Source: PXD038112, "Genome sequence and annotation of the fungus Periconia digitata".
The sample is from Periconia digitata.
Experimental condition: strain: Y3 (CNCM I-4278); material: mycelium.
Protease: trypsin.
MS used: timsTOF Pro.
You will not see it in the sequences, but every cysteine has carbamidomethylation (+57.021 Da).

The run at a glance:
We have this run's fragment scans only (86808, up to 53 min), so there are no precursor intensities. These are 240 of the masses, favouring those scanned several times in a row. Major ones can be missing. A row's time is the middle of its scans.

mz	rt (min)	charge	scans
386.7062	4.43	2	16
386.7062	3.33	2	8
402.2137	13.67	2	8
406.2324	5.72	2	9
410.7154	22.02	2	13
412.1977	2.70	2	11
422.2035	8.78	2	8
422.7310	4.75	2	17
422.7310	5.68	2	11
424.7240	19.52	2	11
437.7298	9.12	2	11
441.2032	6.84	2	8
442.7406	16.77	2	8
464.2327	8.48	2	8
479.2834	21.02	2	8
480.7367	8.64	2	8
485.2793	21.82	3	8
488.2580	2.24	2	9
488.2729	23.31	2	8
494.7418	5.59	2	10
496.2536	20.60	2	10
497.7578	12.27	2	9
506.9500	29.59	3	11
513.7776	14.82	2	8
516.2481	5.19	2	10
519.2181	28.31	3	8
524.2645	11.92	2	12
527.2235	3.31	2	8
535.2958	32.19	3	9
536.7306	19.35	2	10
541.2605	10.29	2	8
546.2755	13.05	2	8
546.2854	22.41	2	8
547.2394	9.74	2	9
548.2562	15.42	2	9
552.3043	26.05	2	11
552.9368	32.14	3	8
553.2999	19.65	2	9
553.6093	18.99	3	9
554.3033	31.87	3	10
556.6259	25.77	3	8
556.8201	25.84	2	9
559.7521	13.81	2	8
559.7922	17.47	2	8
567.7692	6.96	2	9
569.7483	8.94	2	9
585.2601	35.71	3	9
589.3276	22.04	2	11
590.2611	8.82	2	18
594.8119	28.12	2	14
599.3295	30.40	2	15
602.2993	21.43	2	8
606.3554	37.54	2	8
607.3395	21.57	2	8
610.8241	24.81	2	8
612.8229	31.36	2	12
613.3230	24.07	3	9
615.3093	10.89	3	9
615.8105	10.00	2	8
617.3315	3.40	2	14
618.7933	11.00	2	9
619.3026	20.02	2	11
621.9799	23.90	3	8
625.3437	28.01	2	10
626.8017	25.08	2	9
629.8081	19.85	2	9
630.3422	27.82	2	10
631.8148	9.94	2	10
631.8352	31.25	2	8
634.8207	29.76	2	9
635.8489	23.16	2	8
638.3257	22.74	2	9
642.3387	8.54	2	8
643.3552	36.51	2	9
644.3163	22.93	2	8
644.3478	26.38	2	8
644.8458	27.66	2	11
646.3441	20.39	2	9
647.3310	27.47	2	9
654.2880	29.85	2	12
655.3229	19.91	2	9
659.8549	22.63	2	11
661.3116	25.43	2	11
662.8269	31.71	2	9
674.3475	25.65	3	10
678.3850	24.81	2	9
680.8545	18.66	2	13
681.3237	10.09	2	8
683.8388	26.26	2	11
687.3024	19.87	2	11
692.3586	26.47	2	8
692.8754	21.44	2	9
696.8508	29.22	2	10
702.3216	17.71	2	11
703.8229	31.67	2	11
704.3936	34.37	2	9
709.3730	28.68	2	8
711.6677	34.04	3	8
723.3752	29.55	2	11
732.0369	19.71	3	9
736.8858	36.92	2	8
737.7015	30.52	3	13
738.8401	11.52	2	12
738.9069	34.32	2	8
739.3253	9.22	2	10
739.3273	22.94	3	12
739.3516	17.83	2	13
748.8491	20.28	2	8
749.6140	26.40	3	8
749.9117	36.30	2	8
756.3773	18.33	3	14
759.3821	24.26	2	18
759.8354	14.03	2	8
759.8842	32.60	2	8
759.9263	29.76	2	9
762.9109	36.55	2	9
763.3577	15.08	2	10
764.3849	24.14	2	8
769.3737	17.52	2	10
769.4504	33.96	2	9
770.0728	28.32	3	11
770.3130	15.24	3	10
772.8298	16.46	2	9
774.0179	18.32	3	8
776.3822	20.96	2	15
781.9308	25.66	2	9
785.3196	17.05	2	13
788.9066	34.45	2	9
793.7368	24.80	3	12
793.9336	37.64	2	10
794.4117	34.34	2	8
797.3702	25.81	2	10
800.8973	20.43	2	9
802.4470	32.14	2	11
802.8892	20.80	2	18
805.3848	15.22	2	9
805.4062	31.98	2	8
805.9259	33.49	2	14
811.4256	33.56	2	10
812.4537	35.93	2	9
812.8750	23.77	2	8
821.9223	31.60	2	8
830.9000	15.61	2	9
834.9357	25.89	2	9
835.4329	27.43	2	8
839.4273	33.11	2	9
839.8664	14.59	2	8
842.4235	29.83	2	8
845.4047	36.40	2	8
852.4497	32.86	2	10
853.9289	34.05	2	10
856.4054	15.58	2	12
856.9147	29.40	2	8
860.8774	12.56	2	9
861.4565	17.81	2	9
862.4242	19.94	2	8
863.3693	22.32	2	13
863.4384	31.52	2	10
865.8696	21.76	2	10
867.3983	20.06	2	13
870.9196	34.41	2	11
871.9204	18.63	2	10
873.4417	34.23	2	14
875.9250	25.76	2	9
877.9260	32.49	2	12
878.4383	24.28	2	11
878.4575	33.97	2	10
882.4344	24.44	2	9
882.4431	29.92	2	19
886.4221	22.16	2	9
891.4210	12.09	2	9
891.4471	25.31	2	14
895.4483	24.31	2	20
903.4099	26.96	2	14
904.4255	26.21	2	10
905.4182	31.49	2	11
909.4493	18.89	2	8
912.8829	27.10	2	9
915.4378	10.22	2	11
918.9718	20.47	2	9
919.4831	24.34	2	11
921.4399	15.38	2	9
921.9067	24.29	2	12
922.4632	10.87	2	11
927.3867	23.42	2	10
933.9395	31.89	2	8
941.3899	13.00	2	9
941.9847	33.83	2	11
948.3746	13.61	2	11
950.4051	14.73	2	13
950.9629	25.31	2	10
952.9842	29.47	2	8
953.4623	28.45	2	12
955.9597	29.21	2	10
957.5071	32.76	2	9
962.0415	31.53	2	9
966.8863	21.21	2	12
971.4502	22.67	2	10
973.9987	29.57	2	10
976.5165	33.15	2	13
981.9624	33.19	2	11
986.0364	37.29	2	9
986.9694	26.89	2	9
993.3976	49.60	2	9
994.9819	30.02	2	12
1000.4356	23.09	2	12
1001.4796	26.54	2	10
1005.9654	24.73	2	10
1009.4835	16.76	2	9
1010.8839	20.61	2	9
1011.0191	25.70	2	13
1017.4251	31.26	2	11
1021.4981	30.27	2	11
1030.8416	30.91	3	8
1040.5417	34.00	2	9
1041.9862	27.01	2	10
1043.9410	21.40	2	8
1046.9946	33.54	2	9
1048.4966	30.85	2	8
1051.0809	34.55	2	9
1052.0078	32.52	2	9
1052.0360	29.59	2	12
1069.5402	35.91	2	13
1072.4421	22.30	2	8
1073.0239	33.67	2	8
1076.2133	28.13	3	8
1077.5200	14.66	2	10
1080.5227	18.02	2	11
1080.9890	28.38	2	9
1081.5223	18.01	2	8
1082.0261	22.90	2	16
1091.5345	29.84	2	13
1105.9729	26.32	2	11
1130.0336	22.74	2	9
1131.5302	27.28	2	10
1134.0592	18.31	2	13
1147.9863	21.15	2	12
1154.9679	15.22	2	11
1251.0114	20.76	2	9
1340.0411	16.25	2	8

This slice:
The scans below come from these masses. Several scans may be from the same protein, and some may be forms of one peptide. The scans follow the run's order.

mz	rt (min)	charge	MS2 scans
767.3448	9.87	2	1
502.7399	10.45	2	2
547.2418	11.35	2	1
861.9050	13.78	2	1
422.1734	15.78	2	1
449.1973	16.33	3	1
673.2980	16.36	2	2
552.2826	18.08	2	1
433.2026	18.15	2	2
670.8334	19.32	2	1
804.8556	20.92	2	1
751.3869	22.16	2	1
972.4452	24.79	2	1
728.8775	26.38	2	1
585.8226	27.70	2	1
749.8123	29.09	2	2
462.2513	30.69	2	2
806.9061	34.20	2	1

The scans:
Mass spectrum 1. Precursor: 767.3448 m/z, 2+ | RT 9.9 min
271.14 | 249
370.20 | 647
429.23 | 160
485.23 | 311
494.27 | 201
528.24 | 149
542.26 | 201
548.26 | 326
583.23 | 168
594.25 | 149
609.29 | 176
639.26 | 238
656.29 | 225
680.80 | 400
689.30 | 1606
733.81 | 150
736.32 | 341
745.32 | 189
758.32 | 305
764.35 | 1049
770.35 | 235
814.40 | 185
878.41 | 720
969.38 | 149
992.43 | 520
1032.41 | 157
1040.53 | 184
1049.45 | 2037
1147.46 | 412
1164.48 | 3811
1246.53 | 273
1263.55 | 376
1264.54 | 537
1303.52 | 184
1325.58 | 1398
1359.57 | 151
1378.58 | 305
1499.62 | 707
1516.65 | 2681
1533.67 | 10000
Peaks accounted for:
- 764.35: y7
- 878.41: y8
- 992.43: y9
- 1049.45: y10
- 1164.48: y11
- 1263.55: y12
- 689.30: y13^2
- 271.14: b3
- 370.20: b4
- 485.23: b5
- 542.26: b6
- 656.29: b7
- 770.35: b8
- 1359.57: b14
- 1032.41: y10-NH3
- 1147.46: y11-NH3
- 1246.53: y12-NH3
- 680.80: y13-NH3^2
- 639.26: b7-NH3
- 969.38: b10-NH3
- 1533.67: precursor
- 1264.54: y12 M+1
Interpretation: GVNVDGNNTDTSNAR (99%)

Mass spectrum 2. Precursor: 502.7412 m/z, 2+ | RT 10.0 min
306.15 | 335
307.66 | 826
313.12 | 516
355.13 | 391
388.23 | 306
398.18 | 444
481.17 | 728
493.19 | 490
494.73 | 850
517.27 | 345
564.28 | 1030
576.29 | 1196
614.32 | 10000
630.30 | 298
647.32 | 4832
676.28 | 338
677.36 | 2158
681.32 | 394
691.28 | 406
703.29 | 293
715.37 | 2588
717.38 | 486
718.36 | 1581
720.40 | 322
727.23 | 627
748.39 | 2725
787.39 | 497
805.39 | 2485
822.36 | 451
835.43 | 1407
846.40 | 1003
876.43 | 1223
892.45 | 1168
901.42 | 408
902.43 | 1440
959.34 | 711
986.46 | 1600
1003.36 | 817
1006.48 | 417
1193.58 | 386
Peaks accounted for:
- 306.15: y2
- 576.29: y5
- 647.32: y6
- 718.36: y7
- 805.39: y8
- 876.43: y9
- 630.30: y6-NH3
- 787.39: y8-H2O
- 681.32: b9-H2O
Interpretation: GAASAAQAAMR (95%)

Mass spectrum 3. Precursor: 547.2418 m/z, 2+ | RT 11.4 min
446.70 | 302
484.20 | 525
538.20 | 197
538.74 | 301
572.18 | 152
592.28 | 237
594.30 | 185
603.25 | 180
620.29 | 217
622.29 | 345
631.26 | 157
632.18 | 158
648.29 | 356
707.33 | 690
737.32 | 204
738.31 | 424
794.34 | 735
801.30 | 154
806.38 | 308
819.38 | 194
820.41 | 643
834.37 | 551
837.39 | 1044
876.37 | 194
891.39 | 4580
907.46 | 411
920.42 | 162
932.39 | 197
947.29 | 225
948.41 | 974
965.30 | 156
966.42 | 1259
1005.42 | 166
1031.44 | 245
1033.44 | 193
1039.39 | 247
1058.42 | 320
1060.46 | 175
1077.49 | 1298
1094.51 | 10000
Peaks accounted for:
- 622.29: y5
- 737.32: y6
- 794.34: y7
- 891.39: y8
- 538.74: precursor-NH3^2
Interpretation: TTPGDGFENR (90%)

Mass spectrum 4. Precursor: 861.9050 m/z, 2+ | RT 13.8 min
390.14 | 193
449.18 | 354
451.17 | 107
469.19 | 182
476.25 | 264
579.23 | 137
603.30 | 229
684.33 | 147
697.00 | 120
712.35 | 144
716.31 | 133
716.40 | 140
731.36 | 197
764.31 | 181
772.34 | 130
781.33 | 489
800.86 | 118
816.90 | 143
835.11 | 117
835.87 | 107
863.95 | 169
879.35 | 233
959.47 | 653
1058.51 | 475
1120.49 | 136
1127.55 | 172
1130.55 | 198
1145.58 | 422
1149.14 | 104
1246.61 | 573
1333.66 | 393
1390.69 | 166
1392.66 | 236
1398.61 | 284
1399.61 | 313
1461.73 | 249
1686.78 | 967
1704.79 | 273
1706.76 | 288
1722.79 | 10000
Peaks accounted for:
- 603.30: y6
- 716.40: y7
- 959.47: y9
- 1145.58: y11
- 1246.61: y12
- 1333.66: y13
- 1390.69: y14
- 1461.73: y15
- 731.36: y15^2
- 390.14: b4
- 764.31: b8
- 879.35: b9
- 1120.49: b11
- 1127.55: y11-H2O
- 1722.79: precursor
Interpretation: TCAGSTSVDQLQGSSPK (90%)

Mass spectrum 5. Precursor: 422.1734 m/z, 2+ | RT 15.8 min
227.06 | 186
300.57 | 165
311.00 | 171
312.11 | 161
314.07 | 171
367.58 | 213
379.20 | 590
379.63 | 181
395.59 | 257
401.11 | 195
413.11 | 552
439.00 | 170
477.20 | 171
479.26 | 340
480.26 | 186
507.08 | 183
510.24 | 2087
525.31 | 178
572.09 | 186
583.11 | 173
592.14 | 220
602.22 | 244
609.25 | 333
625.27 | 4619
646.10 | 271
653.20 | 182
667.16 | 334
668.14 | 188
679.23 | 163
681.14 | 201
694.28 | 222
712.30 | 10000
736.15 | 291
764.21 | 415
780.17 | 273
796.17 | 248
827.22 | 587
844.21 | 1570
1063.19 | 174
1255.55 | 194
Peaks accounted for:
- 379.20: y3
- 510.24: y4
- 625.27: y5
- 712.30: y6
Interpretation: MSDMGFR (98%)

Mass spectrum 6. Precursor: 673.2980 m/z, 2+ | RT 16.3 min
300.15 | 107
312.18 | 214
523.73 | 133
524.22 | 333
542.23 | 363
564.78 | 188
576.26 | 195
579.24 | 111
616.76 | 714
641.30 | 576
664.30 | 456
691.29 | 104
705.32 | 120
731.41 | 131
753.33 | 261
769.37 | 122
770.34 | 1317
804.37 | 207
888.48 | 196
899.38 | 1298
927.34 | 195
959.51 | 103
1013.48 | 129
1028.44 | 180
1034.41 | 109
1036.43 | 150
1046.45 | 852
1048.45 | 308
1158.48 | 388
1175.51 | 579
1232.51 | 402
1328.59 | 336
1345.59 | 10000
Peaks accounted for:
- 312.18: y2
- 542.23: y4
- 641.30: y5
- 770.34: y6
- 899.38: y7
- 1046.45: y8
- 523.73: y8^2
- 1232.51: y10
- 616.76: y10^2
- 300.15: b3
- 576.26: b5
- 804.37: b7
- 1034.41: b9
- 524.22: y4-H2O
- 1028.44: y8-H2O
- 579.24: y9-H2O^2
- 664.30: precursor-H2O^2
- 1345.59: precursor
Interpretation: IGEFEEVDDHR (99%)

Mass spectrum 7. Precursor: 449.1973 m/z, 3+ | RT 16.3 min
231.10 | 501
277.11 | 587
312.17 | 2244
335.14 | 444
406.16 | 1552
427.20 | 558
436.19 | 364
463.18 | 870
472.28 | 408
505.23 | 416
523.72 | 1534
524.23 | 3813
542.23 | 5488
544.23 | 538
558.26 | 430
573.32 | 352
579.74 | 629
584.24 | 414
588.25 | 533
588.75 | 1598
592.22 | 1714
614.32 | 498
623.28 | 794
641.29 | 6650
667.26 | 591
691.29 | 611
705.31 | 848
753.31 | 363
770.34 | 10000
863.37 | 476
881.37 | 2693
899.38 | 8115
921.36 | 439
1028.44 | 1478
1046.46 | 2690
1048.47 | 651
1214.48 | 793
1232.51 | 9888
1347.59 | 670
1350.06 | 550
The same neutral mass as scan 6, at another charge and at about the same time. Recurring here: scan 6's y2, y4, y5, y6, y7, y8, y8^2 and y10.
Peaks accounted for:
- 312.17: y2
- 427.20: y3
- 542.23: y4
- 641.29: y5
- 770.34: y6
- 899.38: y7
- 1046.46: y8
- 523.72: y8^2
- 588.25: y9^2
- 1232.51: y10
- 705.31: b6
- 623.28: y5-H2O
- 753.31: y6-NH3
- 881.37: y7-H2O
- 1028.44: y8-H2O
- 579.74: y9-NH3^2
- 558.26: b5-H2O
- 406.16: internal-EFE
- 463.18: internal-GEFE
Interpretation: IGEFEEVDDHR (99%)

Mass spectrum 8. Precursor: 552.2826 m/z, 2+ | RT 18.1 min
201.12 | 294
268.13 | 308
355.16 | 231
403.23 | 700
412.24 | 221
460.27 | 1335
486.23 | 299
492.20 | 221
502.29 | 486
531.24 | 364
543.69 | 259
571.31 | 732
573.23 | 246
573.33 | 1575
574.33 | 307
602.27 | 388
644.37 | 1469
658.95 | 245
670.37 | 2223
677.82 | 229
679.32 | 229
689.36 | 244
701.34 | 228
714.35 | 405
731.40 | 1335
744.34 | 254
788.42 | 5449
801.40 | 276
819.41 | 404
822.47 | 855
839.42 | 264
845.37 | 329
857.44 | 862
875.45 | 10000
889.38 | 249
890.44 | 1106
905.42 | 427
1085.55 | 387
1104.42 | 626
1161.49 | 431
Peaks accounted for:
- 403.23: y3
- 502.29: y4
- 573.33: y5
- 644.37: y6
- 731.40: y7
- 788.42: y8
- 875.45: y9
- 531.24: b6
- 602.27: b7
- 701.34: b8
- 857.44: y9-H2O
- 355.16: b4-H2O
- 201.12: a2
Interpretation: DLSGSAAVVER (99%)

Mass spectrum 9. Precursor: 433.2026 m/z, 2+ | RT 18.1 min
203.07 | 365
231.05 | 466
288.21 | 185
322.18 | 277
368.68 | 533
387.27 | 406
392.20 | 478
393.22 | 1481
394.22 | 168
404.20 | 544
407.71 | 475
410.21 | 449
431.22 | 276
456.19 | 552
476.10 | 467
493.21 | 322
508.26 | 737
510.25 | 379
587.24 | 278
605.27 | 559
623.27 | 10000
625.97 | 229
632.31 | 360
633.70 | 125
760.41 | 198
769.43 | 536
Peaks accounted for:
- 393.22: y3
- 508.26: y4
- 623.27: y5
- 368.68: y6^2
- 605.27: y5-H2O
Interpretation: EIDDAFR (98%)

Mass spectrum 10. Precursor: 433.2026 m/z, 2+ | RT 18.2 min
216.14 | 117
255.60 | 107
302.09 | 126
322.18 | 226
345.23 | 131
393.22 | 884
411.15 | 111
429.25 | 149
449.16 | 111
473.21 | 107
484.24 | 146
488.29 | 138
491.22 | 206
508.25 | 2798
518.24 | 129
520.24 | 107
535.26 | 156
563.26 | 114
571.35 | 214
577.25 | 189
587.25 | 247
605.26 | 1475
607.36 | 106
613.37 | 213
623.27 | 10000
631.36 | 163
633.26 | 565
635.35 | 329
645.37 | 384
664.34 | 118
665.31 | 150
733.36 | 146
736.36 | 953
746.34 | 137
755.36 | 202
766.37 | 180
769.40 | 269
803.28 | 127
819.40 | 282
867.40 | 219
The same precursor as scan 9 and at about the same time. Shared peaks include scan 9's y3, y4 and y5.
Peaks accounted for:
- 322.18: y2
- 393.22: y3
- 508.25: y4
- 623.27: y5
- 736.36: y6
- 491.22: y4-NH3
- 605.26: y5-H2O
- 449.16: internal-DDAF
Interpretation: EIDDAFR (99%)

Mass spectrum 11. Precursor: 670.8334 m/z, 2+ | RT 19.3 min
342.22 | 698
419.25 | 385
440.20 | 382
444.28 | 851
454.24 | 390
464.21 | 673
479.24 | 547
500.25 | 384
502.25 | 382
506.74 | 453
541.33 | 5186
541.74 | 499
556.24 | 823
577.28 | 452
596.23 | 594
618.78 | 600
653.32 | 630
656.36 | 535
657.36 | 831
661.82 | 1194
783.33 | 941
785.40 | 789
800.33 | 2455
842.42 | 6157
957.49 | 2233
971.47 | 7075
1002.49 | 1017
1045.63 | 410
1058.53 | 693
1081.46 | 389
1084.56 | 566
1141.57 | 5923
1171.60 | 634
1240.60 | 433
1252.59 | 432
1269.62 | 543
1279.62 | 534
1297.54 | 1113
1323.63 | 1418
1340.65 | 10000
Peaks accounted for:
- 444.28: y4
- 541.33: y5
- 656.36: y6
- 785.40: y7
- 842.42: y8
- 971.47: y9
- 1141.57: y11
- 1269.62: y12
- 800.33: b8
- 1081.46: b11
- 1252.59: y12-NH3
- 661.82: precursor-H2O^2
- 1340.65: precursor
Interpretation: AQGLEGEDPPSLK (99%)

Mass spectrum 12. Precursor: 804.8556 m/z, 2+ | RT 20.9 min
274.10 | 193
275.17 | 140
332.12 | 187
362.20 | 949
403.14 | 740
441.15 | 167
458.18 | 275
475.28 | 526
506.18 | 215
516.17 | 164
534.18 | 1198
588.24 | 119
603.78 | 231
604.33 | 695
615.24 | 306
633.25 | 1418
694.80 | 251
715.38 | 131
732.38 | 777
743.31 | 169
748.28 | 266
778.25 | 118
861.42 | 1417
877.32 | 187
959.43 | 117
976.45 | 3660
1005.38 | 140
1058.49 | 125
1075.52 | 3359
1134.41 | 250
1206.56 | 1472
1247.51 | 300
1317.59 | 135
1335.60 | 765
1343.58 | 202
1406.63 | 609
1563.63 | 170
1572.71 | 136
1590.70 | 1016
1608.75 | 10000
Peaks accounted for:
- 275.17: y2
- 362.20: y3
- 475.28: y4
- 604.33: y5
- 732.38: y6
- 861.42: y7
- 976.45: y8
- 1075.52: y9
- 1206.56: y10
- 603.78: y10^2
- 1335.60: y11
- 1406.63: y12
- 274.10: b3
- 403.14: b4
- 534.18: b5
- 633.25: b6
- 748.28: b7
- 877.32: b8
- 1005.38: b9
- 1134.41: b10
- 1247.51: b11
- 959.43: y8-NH3
- 1058.49: y9-NH3
- 1317.59: y11-H2O
- 694.80: y12-H2O^2
- 516.17: b5-H2O
- 615.24: b6-H2O
- 506.18: a5
- 332.12: internal-AEM
Interpretation: DSAEMVDEQELSQK (99%)

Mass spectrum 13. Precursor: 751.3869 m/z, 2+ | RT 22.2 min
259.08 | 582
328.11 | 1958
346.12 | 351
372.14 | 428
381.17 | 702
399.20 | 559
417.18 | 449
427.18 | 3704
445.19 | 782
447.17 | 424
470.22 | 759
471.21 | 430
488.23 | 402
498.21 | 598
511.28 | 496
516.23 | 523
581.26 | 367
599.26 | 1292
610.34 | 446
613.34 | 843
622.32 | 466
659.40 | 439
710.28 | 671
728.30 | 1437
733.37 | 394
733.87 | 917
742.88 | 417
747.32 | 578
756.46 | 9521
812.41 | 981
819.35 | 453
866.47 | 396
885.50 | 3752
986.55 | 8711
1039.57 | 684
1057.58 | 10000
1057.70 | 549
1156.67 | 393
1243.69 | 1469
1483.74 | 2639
Peaks accounted for:
- 659.40: y6
- 756.46: y7
- 885.50: y8
- 986.55: y9
- 1057.58: y10
- 1156.67: y11
- 1243.69: y12
- 346.12: b3
- 445.19: b4
- 516.23: b5
- 1039.57: y10-H2O
- 613.34: y12-H2O^2
- 328.11: b3-H2O
- 427.18: b4-H2O
- 498.21: b5-H2O
- 599.26: b6-H2O
- 728.30: b7-H2O
- 742.88: precursor-NH3^2
- 511.28: internal-PNSLV
Interpretation: EESVATEPNSLVVK (99%)

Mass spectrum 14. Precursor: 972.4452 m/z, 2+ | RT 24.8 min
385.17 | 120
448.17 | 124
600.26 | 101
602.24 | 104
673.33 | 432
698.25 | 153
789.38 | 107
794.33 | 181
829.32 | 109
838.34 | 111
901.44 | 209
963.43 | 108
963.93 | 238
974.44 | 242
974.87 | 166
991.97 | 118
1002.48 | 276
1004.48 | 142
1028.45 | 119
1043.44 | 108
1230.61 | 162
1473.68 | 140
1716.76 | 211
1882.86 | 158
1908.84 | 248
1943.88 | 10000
Peaks accounted for:
- 673.33: y6
- 901.44: y8
- 1002.48: y9
- 1473.68: y14
- 1716.76: y16
- 600.26: b5
- 829.32: b8
- 698.25: b6-NH3
- 963.43: precursor-H2O^2
- 963.93: precursor-NH3^2
- 1943.88: precursor
Interpretation: NLENEDGGITLDNSPAER (90%)

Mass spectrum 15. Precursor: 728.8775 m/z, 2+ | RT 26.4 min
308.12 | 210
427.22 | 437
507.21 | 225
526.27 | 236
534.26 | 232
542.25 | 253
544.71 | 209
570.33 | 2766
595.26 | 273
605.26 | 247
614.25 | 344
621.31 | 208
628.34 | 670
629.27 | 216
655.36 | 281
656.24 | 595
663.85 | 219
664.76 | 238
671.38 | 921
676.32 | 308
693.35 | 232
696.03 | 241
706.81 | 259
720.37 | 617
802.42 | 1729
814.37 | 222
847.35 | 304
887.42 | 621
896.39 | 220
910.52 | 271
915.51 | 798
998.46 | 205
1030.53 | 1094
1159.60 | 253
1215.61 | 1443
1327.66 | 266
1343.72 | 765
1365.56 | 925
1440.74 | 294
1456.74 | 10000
Peaks accounted for:
- 570.33: y5
- 671.38: y6
- 802.42: y7
- 915.51: y8
- 1030.53: y9
- 1215.61: y12
- 427.22: b5
- 542.25: b6
- 887.42: b9
- 720.37: precursor-NH3^2
- 1456.74: precursor
Interpretation: LQGGADLMTPGLQR (90%)

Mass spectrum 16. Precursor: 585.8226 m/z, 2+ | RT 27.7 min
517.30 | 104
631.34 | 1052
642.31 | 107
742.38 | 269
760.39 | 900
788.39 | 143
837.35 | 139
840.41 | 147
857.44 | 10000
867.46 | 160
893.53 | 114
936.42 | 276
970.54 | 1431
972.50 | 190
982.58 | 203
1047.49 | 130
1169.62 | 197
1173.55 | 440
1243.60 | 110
Peaks accounted for:
- 517.30: y5
- 631.34: y6
- 760.39: y7
- 857.44: y8
- 970.54: y9
- 742.38: y7-H2O
- 840.41: y8-NH3
Interpretation: SLLPENALSAR (99%)

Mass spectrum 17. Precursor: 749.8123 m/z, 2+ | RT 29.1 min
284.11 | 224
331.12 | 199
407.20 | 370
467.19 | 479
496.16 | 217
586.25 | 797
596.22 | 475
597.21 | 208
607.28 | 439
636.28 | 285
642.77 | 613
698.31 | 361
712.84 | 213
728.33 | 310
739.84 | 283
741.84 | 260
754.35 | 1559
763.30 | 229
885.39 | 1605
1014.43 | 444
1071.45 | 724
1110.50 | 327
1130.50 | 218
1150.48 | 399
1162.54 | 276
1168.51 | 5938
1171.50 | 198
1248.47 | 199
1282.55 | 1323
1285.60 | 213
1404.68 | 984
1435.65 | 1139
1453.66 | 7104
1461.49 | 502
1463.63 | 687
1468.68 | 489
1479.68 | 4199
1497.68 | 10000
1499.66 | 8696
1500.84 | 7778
Peaks accounted for:
- 407.20: y3
- 607.28: y5
- 754.35: y6
- 885.39: y7
- 1014.43: y8
- 1071.45: y9
- 1168.51: y10
- 1282.55: y11
- 331.12: b3
- 1150.48: y10-H2O
- 467.19: b5-H2O
- 596.22: b6-H2O
- 597.21: b6-NH3
Interpretation: ESNPGEMFEATMR (99%)

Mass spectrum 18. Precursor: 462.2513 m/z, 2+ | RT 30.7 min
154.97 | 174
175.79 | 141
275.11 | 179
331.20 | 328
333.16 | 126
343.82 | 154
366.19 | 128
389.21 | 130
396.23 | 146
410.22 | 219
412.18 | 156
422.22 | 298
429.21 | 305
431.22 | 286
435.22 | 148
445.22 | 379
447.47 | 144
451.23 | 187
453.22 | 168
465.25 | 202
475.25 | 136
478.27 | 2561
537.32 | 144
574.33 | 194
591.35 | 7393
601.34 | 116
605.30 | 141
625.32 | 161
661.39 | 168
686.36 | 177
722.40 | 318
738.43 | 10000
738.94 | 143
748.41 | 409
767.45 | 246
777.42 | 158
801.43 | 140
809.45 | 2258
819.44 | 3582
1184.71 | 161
Peaks accounted for:
- 331.20: y3
- 478.27: y4
- 591.35: y5
- 738.43: y6
- 809.45: y7
- 333.16: b3
- 574.33: y5-NH3
- 429.21: b4-NH3
Interpretation: NAFLFGVR (99%)

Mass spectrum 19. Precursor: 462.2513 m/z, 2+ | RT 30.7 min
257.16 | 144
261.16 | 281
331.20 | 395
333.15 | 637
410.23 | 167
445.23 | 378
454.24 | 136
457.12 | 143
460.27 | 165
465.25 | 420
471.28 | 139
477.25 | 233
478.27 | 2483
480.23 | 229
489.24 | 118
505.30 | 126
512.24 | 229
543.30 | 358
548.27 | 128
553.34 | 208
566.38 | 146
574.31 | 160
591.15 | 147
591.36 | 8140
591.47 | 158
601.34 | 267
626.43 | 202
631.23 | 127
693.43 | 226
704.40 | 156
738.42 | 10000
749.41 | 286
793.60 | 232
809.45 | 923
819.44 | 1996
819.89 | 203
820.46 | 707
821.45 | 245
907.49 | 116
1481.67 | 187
The same precursor as scan 18 and at about the same time. Shared peaks include scan 18's b3, y3, y4, y5, y6 and y7.
Peaks accounted for:
- 331.20: y3
- 478.27: y4
- 591.36: y5
- 738.42: y6
- 809.45: y7
- 333.15: b3
- 749.41: b7
- 257.16: y2-NH3
- 261.16: internal-FL
- 465.25: internal-FLFG
Interpretation: NAFLFGVR (99%)

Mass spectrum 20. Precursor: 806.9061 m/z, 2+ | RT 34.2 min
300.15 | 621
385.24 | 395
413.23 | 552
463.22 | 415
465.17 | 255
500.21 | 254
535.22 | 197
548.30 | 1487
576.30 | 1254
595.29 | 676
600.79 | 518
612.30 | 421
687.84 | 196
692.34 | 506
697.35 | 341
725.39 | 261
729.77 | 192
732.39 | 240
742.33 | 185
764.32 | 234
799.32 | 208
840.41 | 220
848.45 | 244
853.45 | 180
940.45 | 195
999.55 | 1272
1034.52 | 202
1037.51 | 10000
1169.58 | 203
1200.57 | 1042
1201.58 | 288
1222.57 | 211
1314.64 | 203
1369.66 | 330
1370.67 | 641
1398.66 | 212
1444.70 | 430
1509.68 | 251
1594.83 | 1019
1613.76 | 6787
Peaks accounted for:
- 692.34: y6
- 940.45: y8
- 1037.51: y9
- 1200.57: y10
- 600.79: y10^2
- 1370.67: y12
- 300.15: b3
- 413.23: b4
- 576.30: b5
- 385.24: a4
- 548.30: a5
- 463.22: internal-EGLY
Interpretation: LEGLYPTFSTDELK (90%)

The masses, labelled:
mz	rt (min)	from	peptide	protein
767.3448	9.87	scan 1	GVNVDGNNTDTSNAR	SNF5-domain-containing protein (A0A9W4UFW5)
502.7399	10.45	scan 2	GAASAAQAAMR	SNF5-domain-containing protein (A0A9W4UFW5)
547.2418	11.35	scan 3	TTPGDGFENR	N-acetylgalactosaminide beta-1,3-galactosyltransferase (A0A9W4XHZ9)
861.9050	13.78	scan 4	TCAGSTSVDQLQGSSPK	SUI1 domain-containing protein (A0A9W4XJ72)
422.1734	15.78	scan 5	MSDMGFR	N-acetylgalactosaminide beta-1,3-galactosyltransferase (A0A9W4XHZ9)
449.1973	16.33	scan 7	IGEFEEVDDHR	40S ribosomal protein S22 (A0A9W4UIS7)
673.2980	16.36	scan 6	IGEFEEVDDHR	40S ribosomal protein S22 (A0A9W4UIS7)
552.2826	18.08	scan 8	DLSGSAAVVER	SNF5-domain-containing protein (A0A9W4UFW5)
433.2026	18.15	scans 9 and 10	EIDDAFR	SUI1 domain-containing protein (A0A9W4XJ72)
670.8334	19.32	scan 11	AQGLEGEDPPSLK	SUI1 domain-containing protein (A0A9W4XJ72)
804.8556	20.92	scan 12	DSAEMVDEQELSQK	SUI1 domain-containing protein (A0A9W4XJ72)
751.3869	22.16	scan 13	EESVATEPNSLVVK	SNF5-domain-containing protein (A0A9W4UFW5)
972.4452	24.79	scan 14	NLENEDGGITLDNSPAER	SUI1 domain-containing protein (A0A9W4XJ72)
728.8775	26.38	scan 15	LQGGADLMTPGLQR	SUI1 domain-containing protein (A0A9W4XJ72)
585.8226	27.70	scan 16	SLLPENALSAR	SUI1 domain-containing protein (A0A9W4XJ72)
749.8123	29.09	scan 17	ESNPGEMFEATMR	SNF5-domain-containing protein (A0A9W4UFW5)
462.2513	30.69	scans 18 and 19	NAFLFGVR	SUI1 domain-containing protein (A0A9W4XJ72)
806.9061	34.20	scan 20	LEGLYPTFSTDELK	N-acetylgalactosaminide beta-1,3-galactosyltransferase (A0A9W4XHZ9)

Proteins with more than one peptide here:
- Scans 1, 2, 8, 13 and 17: 5 peptides of SNF5-domain-containing protein (PDIGIT_LOCUS8049, A0A9W4UFW5). These scans cover residues 55-69, 118-128, 526-536, 568-581 and 702-714 of its 792 residues.
- Scans 3, 5 and 20: 3 peptides of N-acetylgalactosaminide beta-1,3-galactosyltransferase (PDIGIT_LOCUS5380, A0A9W4XHZ9). These scans cover residues 253-262, 293-306 and 441-447 of its 469 residues.
- Scans 4, 9, 10, 11, 12, 14, 15, 16, 18 and 19: 8 peptides of SUI1 domain-containing protein (PDIGIT_LOCUS6971, A0A9W4XJ72). These scans cover residues 59-69, 135-148, 245-262, 268-309 and 589-605 of its 646 residues.